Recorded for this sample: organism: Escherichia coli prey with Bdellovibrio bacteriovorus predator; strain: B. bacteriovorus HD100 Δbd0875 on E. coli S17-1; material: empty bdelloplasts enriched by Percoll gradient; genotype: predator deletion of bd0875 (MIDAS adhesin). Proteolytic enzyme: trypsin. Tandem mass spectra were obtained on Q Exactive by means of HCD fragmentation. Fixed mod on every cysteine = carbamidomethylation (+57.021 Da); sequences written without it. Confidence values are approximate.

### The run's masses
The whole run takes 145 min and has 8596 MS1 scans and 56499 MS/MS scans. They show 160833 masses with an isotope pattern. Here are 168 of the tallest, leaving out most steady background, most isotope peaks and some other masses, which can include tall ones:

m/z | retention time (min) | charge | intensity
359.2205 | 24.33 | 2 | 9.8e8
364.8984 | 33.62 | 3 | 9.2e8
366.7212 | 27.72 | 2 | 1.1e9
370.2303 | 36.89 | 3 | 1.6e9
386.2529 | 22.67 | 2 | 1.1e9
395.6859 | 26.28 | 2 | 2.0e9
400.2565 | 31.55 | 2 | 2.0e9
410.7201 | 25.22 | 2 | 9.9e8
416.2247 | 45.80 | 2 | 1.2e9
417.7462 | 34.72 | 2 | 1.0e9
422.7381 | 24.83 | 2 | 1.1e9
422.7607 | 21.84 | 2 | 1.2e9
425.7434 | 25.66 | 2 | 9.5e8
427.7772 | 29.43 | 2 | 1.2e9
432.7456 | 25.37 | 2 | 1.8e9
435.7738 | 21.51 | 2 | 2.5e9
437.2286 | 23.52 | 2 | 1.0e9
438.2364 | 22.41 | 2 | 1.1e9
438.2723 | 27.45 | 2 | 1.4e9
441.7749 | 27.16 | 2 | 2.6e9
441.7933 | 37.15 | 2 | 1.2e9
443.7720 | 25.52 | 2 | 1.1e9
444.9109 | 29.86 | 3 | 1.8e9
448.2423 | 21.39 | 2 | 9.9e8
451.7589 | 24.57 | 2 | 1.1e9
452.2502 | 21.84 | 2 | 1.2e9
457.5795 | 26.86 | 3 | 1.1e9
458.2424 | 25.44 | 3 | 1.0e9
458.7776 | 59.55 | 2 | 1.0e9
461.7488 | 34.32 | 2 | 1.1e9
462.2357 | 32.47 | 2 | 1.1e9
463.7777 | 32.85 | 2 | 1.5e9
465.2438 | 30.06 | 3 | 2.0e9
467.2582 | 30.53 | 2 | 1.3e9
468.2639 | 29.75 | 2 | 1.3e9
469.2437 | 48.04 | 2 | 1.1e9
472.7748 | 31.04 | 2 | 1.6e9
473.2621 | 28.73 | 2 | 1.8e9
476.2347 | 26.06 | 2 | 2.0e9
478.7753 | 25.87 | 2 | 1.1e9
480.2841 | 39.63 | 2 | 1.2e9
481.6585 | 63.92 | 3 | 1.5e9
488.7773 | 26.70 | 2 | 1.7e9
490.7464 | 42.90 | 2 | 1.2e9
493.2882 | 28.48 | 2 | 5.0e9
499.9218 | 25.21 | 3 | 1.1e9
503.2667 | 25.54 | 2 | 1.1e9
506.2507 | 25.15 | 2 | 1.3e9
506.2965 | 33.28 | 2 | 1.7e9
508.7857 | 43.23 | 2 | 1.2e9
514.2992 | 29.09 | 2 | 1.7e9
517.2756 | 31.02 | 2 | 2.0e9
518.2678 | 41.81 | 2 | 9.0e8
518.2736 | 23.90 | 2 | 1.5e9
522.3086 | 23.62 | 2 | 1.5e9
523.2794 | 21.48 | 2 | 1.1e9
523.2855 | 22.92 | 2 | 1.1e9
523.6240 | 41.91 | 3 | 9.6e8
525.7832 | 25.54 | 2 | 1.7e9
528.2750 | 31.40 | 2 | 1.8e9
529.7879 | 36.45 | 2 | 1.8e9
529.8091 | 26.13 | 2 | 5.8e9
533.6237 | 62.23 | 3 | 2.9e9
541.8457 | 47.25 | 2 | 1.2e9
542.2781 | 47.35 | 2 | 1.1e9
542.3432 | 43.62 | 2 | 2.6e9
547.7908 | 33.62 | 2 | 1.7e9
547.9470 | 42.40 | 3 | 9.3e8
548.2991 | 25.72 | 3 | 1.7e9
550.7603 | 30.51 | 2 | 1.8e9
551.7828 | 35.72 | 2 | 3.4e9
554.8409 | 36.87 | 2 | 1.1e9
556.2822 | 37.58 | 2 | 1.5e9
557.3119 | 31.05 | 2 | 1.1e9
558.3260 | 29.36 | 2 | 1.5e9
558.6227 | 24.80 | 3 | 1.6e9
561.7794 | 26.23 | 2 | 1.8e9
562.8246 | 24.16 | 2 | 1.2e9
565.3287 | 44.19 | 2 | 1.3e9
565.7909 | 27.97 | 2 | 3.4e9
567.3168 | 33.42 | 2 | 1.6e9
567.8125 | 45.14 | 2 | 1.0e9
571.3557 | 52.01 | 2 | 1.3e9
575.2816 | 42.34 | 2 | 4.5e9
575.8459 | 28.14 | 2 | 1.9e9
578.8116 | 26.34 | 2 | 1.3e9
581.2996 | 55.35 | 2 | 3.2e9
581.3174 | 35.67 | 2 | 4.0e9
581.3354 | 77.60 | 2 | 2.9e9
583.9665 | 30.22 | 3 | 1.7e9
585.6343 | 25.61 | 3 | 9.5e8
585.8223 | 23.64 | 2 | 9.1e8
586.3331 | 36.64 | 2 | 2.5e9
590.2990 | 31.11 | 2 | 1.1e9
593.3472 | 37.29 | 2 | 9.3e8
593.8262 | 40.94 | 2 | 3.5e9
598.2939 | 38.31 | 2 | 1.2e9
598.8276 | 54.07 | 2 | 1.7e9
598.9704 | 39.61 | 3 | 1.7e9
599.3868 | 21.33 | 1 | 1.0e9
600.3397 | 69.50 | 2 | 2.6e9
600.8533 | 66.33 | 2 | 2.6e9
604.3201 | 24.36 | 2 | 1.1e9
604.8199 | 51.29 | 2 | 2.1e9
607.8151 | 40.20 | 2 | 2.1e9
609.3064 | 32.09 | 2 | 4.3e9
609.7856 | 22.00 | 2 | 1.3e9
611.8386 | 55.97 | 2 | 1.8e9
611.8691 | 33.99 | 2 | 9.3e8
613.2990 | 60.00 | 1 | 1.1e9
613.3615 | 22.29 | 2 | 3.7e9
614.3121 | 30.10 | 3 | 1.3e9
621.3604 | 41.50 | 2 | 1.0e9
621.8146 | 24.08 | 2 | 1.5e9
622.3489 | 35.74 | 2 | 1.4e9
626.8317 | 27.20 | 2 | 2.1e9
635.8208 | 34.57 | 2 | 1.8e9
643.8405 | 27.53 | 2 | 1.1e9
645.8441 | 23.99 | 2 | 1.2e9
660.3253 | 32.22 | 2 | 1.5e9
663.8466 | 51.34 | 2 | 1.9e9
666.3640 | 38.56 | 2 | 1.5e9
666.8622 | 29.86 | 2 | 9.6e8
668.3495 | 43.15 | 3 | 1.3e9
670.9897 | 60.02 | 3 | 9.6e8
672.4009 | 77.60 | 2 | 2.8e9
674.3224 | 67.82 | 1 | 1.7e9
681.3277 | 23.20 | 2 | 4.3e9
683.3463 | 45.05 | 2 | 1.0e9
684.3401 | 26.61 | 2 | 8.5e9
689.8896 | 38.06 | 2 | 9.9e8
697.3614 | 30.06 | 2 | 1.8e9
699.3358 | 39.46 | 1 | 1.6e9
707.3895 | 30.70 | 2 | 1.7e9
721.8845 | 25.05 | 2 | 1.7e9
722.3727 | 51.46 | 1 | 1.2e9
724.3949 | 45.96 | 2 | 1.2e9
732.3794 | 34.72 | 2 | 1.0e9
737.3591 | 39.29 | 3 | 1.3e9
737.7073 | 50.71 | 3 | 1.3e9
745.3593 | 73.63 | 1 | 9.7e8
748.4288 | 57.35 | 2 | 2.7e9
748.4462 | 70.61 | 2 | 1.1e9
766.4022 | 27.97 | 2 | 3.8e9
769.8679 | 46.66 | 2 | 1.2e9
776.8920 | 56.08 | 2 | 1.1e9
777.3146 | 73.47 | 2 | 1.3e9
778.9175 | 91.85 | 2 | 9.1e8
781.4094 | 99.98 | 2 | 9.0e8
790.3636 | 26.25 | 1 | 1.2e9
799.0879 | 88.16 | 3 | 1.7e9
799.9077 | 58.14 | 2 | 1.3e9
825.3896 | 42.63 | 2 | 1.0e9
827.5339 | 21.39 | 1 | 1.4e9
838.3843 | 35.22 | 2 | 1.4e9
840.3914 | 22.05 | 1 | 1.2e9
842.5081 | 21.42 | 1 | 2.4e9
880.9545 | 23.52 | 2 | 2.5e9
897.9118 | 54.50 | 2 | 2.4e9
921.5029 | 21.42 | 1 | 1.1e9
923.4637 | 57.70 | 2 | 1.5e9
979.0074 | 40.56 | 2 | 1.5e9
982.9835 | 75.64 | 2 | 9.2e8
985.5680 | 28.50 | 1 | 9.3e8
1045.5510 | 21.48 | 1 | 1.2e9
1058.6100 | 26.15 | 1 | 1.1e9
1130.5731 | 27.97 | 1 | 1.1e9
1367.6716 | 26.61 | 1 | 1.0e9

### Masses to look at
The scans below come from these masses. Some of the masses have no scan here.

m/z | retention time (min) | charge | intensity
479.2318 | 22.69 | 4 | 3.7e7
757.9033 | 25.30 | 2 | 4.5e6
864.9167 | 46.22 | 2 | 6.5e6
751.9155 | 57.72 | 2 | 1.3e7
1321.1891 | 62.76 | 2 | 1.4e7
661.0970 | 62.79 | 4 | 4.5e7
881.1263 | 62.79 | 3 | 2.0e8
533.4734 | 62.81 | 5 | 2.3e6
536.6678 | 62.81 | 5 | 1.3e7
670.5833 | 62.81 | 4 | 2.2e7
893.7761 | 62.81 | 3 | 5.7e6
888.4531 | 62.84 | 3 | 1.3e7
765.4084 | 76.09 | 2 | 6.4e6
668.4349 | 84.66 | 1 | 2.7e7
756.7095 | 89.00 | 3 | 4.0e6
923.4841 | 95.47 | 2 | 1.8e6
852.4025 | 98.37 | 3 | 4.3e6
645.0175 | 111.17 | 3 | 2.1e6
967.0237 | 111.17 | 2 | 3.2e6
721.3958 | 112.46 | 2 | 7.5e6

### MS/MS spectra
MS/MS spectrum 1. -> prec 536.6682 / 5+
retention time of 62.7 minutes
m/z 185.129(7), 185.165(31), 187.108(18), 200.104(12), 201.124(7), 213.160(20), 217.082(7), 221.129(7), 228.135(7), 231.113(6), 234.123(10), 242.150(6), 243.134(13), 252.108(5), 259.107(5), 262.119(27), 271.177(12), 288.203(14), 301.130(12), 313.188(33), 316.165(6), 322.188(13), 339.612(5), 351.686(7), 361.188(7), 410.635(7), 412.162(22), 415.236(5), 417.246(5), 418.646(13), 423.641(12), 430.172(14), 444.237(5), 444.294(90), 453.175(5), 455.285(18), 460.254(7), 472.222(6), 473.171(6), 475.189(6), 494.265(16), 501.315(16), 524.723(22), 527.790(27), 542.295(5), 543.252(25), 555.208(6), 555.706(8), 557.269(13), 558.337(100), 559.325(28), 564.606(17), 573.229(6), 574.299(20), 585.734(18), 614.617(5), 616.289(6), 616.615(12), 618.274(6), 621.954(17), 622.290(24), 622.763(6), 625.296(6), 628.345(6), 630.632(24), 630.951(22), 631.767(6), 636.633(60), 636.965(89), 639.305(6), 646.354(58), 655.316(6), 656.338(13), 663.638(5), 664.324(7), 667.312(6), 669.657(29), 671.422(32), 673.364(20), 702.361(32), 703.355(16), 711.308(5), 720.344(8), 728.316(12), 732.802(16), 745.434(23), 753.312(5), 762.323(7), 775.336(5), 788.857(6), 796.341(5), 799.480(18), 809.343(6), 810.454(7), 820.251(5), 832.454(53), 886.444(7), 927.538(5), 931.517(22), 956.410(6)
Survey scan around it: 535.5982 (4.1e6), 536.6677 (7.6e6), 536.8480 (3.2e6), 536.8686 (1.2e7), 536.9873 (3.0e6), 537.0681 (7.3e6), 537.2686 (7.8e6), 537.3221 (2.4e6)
Interpretation: IAQFNVVSEAHNEGTIVSVSDGVIR, carrying a calcium ion in place of two protons (+37.947 Da) at an undetermined site
Conf.: 0.90
Other possibilities: none
Annotation:
288.203: y_2
444.294: y_4
559.325: y_5
646.354: y_6
832.454: y_8
931.517: y_9
564.606: y_16 3+
636.633: y_18 3+
669.657: y_19 3+
185.129: b_2
313.188: b_3
460.254: b_4
574.299: b_5
673.364: b_6
271.177: y_2-NH3
542.295: y_5-NH3
628.345: y_6-H2O
557.269: b_5-NH3
656.338: b_6-NH3
809.343: b_15-H2O 2+
361.188: internal FNV
636.965: y_18 3+ M+1

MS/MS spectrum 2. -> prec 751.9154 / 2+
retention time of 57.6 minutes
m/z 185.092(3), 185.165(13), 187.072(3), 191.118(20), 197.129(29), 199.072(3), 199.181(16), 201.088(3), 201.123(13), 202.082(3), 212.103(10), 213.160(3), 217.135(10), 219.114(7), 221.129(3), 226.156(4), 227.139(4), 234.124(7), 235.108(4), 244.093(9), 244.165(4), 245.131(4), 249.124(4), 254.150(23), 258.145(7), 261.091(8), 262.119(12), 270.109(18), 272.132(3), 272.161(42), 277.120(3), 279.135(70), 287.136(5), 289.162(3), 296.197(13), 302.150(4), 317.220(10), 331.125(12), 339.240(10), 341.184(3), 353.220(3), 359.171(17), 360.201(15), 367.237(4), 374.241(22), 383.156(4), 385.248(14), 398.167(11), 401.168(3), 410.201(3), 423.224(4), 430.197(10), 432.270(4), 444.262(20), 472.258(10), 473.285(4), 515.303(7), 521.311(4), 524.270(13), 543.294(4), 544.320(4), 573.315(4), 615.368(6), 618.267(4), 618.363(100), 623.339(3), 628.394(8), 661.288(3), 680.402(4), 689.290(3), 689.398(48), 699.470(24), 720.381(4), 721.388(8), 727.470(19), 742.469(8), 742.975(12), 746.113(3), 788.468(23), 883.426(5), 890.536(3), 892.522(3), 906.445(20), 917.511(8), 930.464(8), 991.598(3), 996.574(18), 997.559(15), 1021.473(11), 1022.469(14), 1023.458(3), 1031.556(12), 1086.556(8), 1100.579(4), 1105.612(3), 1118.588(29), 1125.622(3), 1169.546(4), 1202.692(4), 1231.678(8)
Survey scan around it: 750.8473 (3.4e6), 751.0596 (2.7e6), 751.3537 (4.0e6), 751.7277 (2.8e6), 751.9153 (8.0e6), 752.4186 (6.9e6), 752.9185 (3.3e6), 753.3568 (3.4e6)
Interpretation: TGIISNEVAPFGGIK
Conf.: 0.99
Other possibilities: none
Annotation:
317.220: y_3
374.241: y_4
521.311: y_5
618.363: y_6
689.398: y_7
788.468: y_8
917.511: y_9
1031.556: y_10
1118.588: y_11
1231.678: y_12
272.161: b_3
385.248: b_4
1100.579: y_11-H2O
254.150: b_3-H2O
367.237: b_4-H2O
244.165: a_3
262.119: internal FGG
302.150: internal PFG
331.125: internal SNE
359.171: internal PFGG
430.197: internal SNEV
472.258: internal PFGGI

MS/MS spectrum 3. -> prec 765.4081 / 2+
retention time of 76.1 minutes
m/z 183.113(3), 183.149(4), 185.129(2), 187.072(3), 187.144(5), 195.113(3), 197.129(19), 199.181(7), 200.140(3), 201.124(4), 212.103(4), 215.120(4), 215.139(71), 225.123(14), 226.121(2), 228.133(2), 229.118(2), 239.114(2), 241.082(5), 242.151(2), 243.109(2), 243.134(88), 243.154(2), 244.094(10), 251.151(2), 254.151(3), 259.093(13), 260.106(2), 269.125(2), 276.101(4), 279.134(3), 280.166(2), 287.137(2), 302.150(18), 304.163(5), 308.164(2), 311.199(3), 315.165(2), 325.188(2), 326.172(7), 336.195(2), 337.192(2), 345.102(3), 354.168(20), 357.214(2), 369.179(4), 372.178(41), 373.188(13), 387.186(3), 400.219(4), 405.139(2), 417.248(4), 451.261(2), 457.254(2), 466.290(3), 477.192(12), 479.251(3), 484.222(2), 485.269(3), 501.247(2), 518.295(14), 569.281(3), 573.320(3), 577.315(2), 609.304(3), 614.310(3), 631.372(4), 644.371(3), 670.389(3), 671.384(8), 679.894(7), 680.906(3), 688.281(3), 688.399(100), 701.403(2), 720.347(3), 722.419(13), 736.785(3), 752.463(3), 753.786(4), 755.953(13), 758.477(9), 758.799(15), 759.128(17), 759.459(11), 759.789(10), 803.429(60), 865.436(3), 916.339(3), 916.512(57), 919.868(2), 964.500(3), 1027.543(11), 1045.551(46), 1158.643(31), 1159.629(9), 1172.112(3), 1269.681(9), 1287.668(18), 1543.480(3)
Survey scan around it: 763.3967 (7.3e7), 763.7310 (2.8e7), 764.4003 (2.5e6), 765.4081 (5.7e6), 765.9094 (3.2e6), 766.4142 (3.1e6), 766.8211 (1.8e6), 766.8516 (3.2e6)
Interpretation: LEELEIDGLTLER
Conf.: 0.99
Other possibilities: none
Annotation:
304.163: y_2
417.248: y_3
518.295: y_4
631.372: y_5
688.399: y_6
803.429: y_7
916.512: y_8
1045.551: y_9
1158.643: y_10
1287.668: y_11
243.134: b_2
372.178: b_3
485.269: b_4
614.310: b_5
287.137: y_2-NH3
400.219: y_3-NH3
670.389: y_6-H2O
671.384: y_6-NH3
336.195: y_6-NH3 2+
1027.543: y_9-H2O
1269.681: y_11-H2O
225.123: b_2-H2O
354.168: b_3-H2O
215.139: a_2
201.124: internal ID-CO
229.118: internal ID
241.082: internal EE-H2O
259.093: internal EE
387.186: internal DGLT

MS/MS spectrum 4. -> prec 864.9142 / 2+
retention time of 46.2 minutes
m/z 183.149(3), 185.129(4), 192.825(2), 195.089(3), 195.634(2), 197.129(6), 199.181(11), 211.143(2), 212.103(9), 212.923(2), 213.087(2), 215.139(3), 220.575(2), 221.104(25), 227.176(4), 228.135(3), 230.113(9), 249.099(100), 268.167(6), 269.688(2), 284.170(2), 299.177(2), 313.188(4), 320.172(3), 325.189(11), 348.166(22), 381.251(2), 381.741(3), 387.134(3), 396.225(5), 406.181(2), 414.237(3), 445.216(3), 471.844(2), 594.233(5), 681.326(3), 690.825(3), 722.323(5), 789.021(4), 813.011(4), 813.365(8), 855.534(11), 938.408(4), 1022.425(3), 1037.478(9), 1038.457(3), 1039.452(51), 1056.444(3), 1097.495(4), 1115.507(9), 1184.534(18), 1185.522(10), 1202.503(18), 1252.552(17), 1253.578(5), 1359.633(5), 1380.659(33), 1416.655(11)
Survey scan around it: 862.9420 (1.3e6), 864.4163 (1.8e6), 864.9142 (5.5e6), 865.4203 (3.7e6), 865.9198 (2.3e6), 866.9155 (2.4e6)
Interpretation: ALQTLYPECSIYDR
Conf.: 0.80
Other possibilities: none
Annotation:
813.365: y_6
1039.452: y_8
1202.503: y_9
1416.655: y_11
185.129: b_2
313.188: b_3
414.237: b_4
1022.425: y_8-NH3
396.225: b_4-H2O
387.134: internal PEC

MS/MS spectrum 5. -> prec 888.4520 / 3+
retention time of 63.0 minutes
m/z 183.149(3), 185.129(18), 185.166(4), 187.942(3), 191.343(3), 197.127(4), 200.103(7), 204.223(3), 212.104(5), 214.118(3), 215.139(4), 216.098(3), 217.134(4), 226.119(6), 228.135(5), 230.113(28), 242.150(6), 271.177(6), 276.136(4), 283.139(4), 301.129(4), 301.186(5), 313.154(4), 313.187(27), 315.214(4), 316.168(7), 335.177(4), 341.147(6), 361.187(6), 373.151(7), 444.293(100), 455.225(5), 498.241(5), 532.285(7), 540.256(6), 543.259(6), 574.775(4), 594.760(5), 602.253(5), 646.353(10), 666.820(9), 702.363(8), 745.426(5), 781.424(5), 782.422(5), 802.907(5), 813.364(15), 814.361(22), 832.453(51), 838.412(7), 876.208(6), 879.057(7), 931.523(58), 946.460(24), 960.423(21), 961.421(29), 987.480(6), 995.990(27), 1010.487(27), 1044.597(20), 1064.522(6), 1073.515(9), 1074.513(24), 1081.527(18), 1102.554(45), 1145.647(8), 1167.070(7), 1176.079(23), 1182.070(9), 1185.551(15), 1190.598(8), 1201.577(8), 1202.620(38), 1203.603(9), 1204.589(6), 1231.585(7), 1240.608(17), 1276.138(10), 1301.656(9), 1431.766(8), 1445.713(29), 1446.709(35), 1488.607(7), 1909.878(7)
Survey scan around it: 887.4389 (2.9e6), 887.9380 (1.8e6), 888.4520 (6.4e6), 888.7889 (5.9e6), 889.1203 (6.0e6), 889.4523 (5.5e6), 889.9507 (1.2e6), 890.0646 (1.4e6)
Relative to scan 1, the neutral mass is about 15.97 Da lighter. Shared peaks include that scan's b_2, b_3, y_4, y_6, y_8 and y_9.
Interpretation: IAQFNVVSEAHNEGTIVSVSDGVIR + a sodium ion in place of a proton (+21.982 Da) (site open)
Conf.: 0.90
Other possibilities: none
Annotation:
444.293: y_4
646.353: y_6
745.426: y_7
832.453: y_8
931.523: y_9
1044.597: y_10
1145.647: y_11
802.907: y_15 2+
838.412: y_16 2+
946.460: y_18 2+
995.990: y_19 2+
1102.554: y_21 2+
1176.079: y_22 2+
185.129: b_2
313.187: b_3
271.177: y_2-NH3
987.480: y_19-NH3 2+
1167.070: y_22-H2O 2+
1231.585: y_23-NH3 2+
197.127: internal TI-H2O
200.103: internal AQ
214.118: internal NV
215.139: internal TI
276.136: internal QF
361.187: internal FNV

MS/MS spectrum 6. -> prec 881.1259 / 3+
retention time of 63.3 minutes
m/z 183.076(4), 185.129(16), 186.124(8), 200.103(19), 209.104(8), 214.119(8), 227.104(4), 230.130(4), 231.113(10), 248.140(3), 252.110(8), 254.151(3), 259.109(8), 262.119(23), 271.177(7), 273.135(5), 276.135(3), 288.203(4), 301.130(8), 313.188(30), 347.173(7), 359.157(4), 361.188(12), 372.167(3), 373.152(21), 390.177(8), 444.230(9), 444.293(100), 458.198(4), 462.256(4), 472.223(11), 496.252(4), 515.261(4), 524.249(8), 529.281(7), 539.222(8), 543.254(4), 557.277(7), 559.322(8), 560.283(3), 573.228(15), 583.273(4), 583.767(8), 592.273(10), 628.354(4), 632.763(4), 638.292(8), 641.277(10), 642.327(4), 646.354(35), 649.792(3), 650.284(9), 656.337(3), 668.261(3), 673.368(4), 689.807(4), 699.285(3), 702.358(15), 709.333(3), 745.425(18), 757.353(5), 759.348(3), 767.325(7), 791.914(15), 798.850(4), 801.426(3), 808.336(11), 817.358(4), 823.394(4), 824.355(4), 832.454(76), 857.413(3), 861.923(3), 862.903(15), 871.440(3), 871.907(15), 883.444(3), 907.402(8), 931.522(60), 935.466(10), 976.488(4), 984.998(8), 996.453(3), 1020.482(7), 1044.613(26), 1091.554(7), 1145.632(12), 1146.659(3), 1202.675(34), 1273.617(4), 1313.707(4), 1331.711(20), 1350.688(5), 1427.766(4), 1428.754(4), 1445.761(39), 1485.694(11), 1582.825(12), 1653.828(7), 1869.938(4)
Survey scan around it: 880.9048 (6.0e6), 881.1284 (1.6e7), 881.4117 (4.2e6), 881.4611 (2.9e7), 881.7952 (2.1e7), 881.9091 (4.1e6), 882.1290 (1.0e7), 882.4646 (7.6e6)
Compared with scan 5, this peptide measures about 21.98 Da lighter. Shared peaks include scan 5's b_2, b_3, y_4, y_6, y_7, y_8, y_9 and y_10. Shifted by that mass, divided by the ion's charge: that scan's y_15 2+ to 791.914, y_18 2+ to 935.466, y_19 2+ to 984.998, y_21 2+ to 1091.554.
Interpretation: IAQFNVVSEAHNEGTIVSVSDGVIR
Conf.: 0.99
Other possibilities: none
Annotation:
288.203: y_2
444.293: y_4
559.322: y_5
646.354: y_6
745.425: y_7
832.454: y_8
931.522: y_9
1044.613: y_10
1202.675: y_12
1331.711: y_13
1445.761: y_14
1582.825: y_15
791.914: y_15 2+
1869.938: y_18
935.466: y_18 2+
984.998: y_19 2+
1091.554: y_21 2+
185.129: b_2
313.188: b_3
673.368: b_6
271.177: y_2-NH3
1313.707: y_13-H2O
1427.766: y_14-H2O
1428.754: y_14-NH3
883.444: y_17-NH3 2+
976.488: y_19-NH3 2+
557.277: b_5-NH3
656.337: b_6-NH3
186.124: internal NV-CO
200.103: internal AQ
209.104: internal AH
214.119: internal NV
248.140: internal QF-CO
252.110: internal HN
262.119: internal FN
276.135: internal QF
347.173: internal AQF
359.157: internal VSDG
361.188: internal FNV
390.177: internal QFN

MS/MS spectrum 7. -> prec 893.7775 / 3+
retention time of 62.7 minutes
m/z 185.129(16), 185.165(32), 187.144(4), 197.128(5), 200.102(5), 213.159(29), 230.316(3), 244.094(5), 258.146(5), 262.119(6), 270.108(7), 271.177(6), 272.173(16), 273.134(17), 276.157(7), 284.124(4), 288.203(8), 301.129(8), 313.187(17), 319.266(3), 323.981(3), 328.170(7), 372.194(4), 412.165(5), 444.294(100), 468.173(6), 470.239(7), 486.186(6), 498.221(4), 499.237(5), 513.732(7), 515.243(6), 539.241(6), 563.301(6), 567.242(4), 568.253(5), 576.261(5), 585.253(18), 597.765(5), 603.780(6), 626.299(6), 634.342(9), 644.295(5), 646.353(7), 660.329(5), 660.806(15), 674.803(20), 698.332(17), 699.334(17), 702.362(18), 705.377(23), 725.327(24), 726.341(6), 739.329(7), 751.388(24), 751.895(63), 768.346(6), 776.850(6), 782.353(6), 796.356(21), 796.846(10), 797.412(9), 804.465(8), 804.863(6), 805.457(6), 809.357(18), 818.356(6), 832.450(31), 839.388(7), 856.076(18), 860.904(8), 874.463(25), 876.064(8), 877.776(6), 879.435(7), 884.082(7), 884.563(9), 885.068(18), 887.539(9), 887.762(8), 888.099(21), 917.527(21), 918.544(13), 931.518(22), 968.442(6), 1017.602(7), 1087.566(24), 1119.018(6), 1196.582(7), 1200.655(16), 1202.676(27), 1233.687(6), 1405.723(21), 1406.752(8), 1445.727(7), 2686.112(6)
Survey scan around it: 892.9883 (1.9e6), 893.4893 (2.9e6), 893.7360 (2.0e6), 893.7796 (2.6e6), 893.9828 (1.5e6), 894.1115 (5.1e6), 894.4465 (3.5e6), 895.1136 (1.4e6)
Interpretation: IAQFNVVSEAHNEGTIVSVSDGVIR + a potassium ion in place of a proton (+37.956 Da) (site open)
Conf.: 0.40
Other possibilities: none
Annotation:
288.203: y_2
444.294: y_4
646.353: y_6
832.450: y_8
931.518: y_9
1202.676: y_12
185.129: b_2
313.187: b_3
674.803: b_12 2+
739.329: b_13 2+
818.356: b_15 2+
271.177: y_2-NH3
809.357: b_15-H2O 2+
888.099: precursor-NH3 3+

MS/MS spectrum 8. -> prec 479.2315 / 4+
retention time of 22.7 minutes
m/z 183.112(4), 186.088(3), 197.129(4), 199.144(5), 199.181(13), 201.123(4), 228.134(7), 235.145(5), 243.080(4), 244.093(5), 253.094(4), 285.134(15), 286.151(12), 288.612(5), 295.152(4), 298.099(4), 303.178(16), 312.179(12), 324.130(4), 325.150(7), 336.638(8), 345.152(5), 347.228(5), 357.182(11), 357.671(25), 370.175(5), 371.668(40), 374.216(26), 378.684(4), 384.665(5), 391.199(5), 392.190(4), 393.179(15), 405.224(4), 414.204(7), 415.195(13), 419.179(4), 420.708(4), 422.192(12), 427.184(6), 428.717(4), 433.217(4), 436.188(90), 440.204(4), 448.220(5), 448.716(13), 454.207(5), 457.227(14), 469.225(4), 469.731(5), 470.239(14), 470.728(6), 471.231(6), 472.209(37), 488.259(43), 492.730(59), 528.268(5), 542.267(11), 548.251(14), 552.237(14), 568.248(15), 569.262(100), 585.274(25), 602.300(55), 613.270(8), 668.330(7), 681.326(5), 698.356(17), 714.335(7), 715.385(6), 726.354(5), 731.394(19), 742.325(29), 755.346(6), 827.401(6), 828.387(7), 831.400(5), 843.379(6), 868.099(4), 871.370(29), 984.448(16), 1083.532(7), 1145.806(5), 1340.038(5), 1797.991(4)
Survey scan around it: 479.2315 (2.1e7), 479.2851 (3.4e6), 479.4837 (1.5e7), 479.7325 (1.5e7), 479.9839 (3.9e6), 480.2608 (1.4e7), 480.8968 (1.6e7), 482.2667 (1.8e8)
Interpretation: (pyro)-QLAHDGHELVYVPCHR
Conf.: 0.50
Other possibilities: (pyro)-QLAHDGHEIVYVPCHR [0.50]
Annotation under the best match:
312.179: y_2
472.209: y_3
569.262: y_4
285.134: y_4 2+
668.330: y_5
831.400: y_6
433.217: b_4
548.251: b_5
742.325: b_7
371.668: b_7 2+
871.370: b_8
436.188: b_8 2+
984.448: b_9
492.730: b_9 2+
1083.532: b_10
542.267: b_10 2+
295.152: y_2-NH3
552.237: y_4-NH3
457.227: y_7-NH3 2+
427.184: b_8-H2O 2+
197.129: a_2
405.224: a_4
714.335: a_7
843.379: a_8
253.094: internal HD
298.099: internal CH
324.130: internal AHD

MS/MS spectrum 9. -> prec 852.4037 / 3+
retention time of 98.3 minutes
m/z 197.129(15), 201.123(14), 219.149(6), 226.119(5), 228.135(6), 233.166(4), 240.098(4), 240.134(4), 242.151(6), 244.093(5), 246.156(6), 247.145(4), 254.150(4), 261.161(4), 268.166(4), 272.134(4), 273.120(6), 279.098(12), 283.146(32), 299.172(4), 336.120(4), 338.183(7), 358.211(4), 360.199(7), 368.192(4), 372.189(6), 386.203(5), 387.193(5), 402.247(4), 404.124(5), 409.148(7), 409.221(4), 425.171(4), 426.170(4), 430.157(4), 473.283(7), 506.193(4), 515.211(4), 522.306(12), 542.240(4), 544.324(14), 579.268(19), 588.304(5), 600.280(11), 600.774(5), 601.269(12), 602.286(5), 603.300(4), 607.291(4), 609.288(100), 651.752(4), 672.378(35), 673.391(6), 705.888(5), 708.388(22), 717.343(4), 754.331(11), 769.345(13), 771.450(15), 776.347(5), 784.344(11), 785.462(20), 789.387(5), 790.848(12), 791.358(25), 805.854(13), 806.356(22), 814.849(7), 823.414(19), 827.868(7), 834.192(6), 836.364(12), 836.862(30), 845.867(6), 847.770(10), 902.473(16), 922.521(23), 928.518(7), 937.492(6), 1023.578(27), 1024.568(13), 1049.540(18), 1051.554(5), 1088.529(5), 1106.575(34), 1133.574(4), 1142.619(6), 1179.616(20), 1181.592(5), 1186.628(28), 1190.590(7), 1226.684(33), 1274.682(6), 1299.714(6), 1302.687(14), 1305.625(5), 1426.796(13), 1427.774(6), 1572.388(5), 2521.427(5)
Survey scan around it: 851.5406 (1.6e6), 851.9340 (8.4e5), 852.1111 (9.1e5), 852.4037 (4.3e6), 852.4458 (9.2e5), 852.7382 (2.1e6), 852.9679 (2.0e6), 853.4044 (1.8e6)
Interpretation: FYDEQGLCDQLYTHLAQALNR
Conf.: 0.98
Other possibilities: none
Annotation:
402.247: y_3
473.283: y_4
672.378: y_6
785.462: y_7
922.521: y_8
1023.578: y_9
1186.628: y_10
1299.714: y_11
1427.774: y_12
426.170: b_3
272.134: y_2-NH3
283.146: a_2

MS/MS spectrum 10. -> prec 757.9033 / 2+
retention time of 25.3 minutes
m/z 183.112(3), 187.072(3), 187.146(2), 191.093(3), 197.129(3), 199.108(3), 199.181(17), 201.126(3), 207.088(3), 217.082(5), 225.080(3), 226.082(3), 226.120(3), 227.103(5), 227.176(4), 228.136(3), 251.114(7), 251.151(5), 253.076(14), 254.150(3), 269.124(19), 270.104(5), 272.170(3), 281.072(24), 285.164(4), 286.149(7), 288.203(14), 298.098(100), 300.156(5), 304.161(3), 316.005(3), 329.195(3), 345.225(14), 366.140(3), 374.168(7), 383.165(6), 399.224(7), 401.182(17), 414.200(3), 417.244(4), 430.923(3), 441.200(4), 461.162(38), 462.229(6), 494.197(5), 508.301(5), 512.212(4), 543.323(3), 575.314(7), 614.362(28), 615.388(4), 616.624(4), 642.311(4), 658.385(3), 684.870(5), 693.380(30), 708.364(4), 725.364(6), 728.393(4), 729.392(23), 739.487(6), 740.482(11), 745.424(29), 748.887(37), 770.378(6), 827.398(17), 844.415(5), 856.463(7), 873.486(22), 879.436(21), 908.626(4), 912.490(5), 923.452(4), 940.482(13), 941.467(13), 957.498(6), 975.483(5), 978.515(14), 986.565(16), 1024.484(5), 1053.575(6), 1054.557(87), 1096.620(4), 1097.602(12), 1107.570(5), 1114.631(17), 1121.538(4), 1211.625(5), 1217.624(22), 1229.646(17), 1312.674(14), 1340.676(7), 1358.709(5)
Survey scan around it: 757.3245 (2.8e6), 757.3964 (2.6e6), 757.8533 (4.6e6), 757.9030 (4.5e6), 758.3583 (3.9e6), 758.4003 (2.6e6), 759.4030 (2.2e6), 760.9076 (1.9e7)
Interpretation: ERDQLQGILASER
Conf.: 0.99
Other possibilities: none
Annotation:
304.161: y_2
462.229: y_4
575.314: y_5
745.424: y_7
873.486: y_8
986.565: y_9
1114.631: y_10
1229.646: y_11
693.380: y_12 2+
286.149: b_2
401.182: b_3
642.311: b_5
770.378: b_6
827.398: b_7
414.200: b_7 2+
940.482: b_8
1053.575: b_9
1211.625: b_11
1340.676: b_12
374.168: y_3-NH3
728.393: y_7-NH3
856.463: y_8-NH3
1096.620: y_10-H2O
1097.602: y_10-NH3
684.870: y_12-NH3 2+
269.124: b_2-NH3
383.165: b_3-H2O
512.212: b_4-NH3
923.452: b_8-NH3
1107.570: b_10-NH3
912.490: a_8
748.887: precursor-H2O 2+
Likely interfering peptide: CHYPLDDAGRPTL (2+, m/z 757.86): b_2 298.098, b_3 461.162, y_5 543.323, y_6 614.362, y_7 729.392, y_8 844.415, y_9 957.498, y_10 1054.557

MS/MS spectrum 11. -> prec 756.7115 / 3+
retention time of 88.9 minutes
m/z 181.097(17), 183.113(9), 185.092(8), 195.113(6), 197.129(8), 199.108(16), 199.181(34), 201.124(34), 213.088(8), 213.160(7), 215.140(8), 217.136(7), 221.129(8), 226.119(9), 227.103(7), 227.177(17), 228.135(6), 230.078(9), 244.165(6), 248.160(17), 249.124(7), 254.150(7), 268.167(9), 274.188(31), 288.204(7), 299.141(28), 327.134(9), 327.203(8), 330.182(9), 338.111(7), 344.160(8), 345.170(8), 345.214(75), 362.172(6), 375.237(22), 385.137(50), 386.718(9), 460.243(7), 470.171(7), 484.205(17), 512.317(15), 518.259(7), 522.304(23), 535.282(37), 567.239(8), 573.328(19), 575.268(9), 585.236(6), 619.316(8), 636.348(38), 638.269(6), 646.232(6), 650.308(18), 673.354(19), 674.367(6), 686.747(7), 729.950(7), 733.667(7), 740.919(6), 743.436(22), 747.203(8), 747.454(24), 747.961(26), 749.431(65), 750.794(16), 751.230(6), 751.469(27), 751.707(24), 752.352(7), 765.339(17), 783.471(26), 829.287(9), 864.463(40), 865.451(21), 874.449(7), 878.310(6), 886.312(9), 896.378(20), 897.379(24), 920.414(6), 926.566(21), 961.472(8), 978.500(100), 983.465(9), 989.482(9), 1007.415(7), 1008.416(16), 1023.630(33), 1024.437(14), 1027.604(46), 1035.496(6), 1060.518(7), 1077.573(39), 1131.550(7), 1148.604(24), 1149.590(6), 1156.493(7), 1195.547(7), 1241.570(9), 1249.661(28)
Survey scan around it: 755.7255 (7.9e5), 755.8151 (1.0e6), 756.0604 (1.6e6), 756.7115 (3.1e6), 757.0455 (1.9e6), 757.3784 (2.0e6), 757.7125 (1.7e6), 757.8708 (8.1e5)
Interpretation: VTFSTPDGDVTAVNDLNFSLR
Conf.: 0.99
Other possibilities: none
Annotation:
288.204: y_2
375.237: y_3
522.304: y_4
636.348: y_5
749.431: y_6
864.463: y_7
978.500: y_8
1077.573: y_9
1148.604: y_10
1249.661: y_11
201.124: b_2
920.414: b_9
619.316: y_5-NH3
961.472: y_8-NH3
183.113: b_2-H2O
330.182: b_3-H2O
518.259: b_5-H2O
385.137: internal PDGD
484.205: internal PDGDV

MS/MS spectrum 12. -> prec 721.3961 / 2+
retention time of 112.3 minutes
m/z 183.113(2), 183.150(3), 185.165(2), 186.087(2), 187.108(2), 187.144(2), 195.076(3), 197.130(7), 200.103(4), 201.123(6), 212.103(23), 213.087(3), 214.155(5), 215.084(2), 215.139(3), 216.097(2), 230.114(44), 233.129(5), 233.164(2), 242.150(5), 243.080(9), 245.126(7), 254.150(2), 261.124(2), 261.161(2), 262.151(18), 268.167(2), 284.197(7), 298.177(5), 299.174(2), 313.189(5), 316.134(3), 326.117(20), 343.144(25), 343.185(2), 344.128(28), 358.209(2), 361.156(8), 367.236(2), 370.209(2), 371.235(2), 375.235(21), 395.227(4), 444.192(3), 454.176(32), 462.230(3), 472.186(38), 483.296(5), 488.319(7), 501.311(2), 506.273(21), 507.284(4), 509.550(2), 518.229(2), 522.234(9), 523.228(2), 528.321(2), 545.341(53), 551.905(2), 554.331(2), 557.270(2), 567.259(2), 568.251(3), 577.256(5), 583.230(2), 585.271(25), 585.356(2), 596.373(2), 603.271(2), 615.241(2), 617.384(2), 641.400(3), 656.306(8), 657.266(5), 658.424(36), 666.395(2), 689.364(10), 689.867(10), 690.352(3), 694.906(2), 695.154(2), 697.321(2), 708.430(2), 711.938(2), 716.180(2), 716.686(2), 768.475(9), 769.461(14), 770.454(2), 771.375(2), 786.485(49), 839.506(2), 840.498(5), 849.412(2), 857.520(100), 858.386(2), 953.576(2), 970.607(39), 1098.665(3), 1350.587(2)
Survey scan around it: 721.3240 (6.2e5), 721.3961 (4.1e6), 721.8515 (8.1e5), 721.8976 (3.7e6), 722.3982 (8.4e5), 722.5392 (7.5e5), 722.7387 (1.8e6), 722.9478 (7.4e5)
Interpretation: (pyro)-QMTQLAQLGLLSR
Conf.: 0.99
Other possibilities: none
Annotation:
262.151: y_2
375.235: y_3
488.319: y_4
545.341: y_5
658.424: y_6
786.485: y_7
857.520: y_8
970.607: y_9
1098.665: y_10
243.080: b_2
344.128: b_3
472.186: b_4
585.271: b_5
656.306: b_6
245.126: y_2-NH3
358.209: y_3-NH3
641.400: y_6-NH3
768.475: y_7-H2O
769.461: y_7-NH3
839.506: y_8-H2O
840.498: y_8-NH3
953.576: y_9-NH3
326.117: b_3-H2O
454.176: b_4-H2O
567.259: b_5-H2O
215.084: a_2
316.134: a_3
444.192: a_4
183.113: internal LS-H2O
200.103: internal AQ
201.123: internal LS
212.103: internal TQ-H2O
214.155: internal QL-CO
230.114: internal TQ
242.150: internal QL
284.197: internal LGL
299.174: internal QLG
313.189: internal QLA
343.144: internal MTQ-H2O
361.156: internal MTQ
370.209: internal AQLG

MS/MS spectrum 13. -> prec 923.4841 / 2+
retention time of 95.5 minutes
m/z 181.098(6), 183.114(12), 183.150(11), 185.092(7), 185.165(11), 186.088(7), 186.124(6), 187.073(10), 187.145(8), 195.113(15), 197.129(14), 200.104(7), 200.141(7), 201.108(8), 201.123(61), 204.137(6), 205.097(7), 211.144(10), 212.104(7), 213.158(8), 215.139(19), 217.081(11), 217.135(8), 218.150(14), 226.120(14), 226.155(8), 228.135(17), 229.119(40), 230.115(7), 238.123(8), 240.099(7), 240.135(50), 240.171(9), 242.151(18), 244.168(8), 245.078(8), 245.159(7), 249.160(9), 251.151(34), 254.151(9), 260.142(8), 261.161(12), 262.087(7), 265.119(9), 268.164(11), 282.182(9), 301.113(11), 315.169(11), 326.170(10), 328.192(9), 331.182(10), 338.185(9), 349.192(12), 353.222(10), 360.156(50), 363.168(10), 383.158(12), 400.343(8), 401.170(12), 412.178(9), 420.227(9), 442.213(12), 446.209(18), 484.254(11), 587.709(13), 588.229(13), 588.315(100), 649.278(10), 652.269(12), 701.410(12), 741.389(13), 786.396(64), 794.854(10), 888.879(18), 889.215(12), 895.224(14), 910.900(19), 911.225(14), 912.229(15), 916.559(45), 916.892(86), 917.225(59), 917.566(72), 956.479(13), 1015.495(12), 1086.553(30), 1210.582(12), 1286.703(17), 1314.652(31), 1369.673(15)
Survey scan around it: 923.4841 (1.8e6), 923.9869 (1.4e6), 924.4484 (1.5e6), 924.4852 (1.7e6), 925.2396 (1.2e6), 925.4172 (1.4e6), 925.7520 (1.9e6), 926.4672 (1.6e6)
Interpretation: MKADNPFDLLLPAAMAK
Conf.: 0.50
Other possibilities: MKADNPFDLILPAAMAK [0.50]
Annotation under the best match:
218.150: y_2
349.192: y_3
420.227: y_4
588.315: y_6
701.410: y_7
1286.703: y_12
260.142: b_2
331.182: b_3
446.209: b_4
200.141: y_2-H2O
201.123: y_2-NH3

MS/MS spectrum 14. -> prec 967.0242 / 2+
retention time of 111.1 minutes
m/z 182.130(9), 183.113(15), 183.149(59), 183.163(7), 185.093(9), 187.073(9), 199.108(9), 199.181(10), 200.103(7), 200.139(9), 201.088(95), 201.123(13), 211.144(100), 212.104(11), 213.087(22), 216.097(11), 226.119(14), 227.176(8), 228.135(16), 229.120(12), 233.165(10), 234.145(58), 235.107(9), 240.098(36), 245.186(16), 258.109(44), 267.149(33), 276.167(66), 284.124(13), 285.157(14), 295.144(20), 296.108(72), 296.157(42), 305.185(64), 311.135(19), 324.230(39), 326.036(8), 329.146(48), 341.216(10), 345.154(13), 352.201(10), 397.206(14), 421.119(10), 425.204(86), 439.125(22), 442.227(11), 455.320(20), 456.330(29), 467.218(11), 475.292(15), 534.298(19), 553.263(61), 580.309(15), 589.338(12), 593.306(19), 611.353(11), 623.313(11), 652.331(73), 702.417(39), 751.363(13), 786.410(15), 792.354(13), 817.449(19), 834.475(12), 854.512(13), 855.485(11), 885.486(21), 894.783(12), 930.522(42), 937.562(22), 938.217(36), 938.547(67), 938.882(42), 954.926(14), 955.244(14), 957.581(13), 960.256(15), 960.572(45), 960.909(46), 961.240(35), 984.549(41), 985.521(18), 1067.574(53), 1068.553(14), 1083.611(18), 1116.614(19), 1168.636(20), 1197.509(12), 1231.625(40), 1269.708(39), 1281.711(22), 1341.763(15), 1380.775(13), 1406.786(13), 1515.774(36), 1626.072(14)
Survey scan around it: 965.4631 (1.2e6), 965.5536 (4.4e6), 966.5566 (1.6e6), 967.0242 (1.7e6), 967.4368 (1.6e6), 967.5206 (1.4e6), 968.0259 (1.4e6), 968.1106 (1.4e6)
Interpretation: (pyro)-QLAEQVLTHLDLNGIASK
Conf.: 0.99
Other possibilities: none
Annotation:
234.145: y_2
305.185: y_3
475.292: y_5
589.338: y_6
702.417: y_7
817.449: y_8
930.522: y_9
1067.574: y_10
534.298: y_10 2+
1168.636: y_11
1281.711: y_12
1380.775: y_13
296.157: b_3
425.204: b_4
553.263: b_5
652.331: b_6
1116.614: b_10
1231.625: b_11
1515.774: b_14
985.521: b_9-H2O
397.206: a_4
285.157: internal LNG
311.135: internal AEQ-H2O
329.146: internal AEQ
341.216: internal QVL
352.201: internal LTH
442.227: internal LAEQ

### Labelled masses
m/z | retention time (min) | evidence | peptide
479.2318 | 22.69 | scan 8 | (pyro)-QLAHDGHELVYVPCHR (I or L uncertain)
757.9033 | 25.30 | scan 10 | ERDQLQGILASER
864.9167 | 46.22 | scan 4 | ALQTLYPECSIYDR (uncertain)
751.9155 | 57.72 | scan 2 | TGIISNEVAPFGGIK
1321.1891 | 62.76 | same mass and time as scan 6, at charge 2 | IAQFNVVSEAHNEGTIVSVSDGVIR
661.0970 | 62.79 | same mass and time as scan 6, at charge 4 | IAQFNVVSEAHNEGTIVSVSDGVIR
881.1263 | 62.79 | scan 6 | IAQFNVVSEAHNEGTIVSVSDGVIR
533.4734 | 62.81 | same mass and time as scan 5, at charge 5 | IAQFNVVSEAHNEGTIVSVSDGVIR + a sodium ion in place of a proton (+21.982 Da) (site open)
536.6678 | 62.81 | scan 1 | IAQFNVVSEAHNEGTIVSVSDGVIR plus a calcium ion in place of two protons (+37.947 Da), site not determined
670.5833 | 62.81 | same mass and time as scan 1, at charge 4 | IAQFNVVSEAHNEGTIVSVSDGVIR and a calcium ion in place of two protons (+37.947 Da), position not fixed by the fragments
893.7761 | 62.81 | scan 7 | IAQFNVVSEAHNEGTIVSVSDGVIR with a potassium ion in place of a proton (+37.956 Da); the site is not settled (only a guess)
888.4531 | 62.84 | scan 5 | IAQFNVVSEAHNEGTIVSVSDGVIR + a sodium ion in place of a proton (+21.982 Da) (site open)
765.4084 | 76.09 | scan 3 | LEELEIDGLTLER
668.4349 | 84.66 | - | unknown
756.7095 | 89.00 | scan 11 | VTFSTPDGDVTAVNDLNFSLR
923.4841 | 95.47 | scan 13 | MKADNPFDLLLPAAMAK (I or L uncertain)
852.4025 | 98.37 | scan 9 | FYDEQGLCDQLYTHLAQALNR
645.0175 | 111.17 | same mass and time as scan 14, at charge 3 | (pyro)-QLAEQVLTHLDLNGIASK
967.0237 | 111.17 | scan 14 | (pyro)-QLAEQVLTHLDLNGIASK
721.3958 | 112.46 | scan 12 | (pyro)-QMTQLAQLGLLSR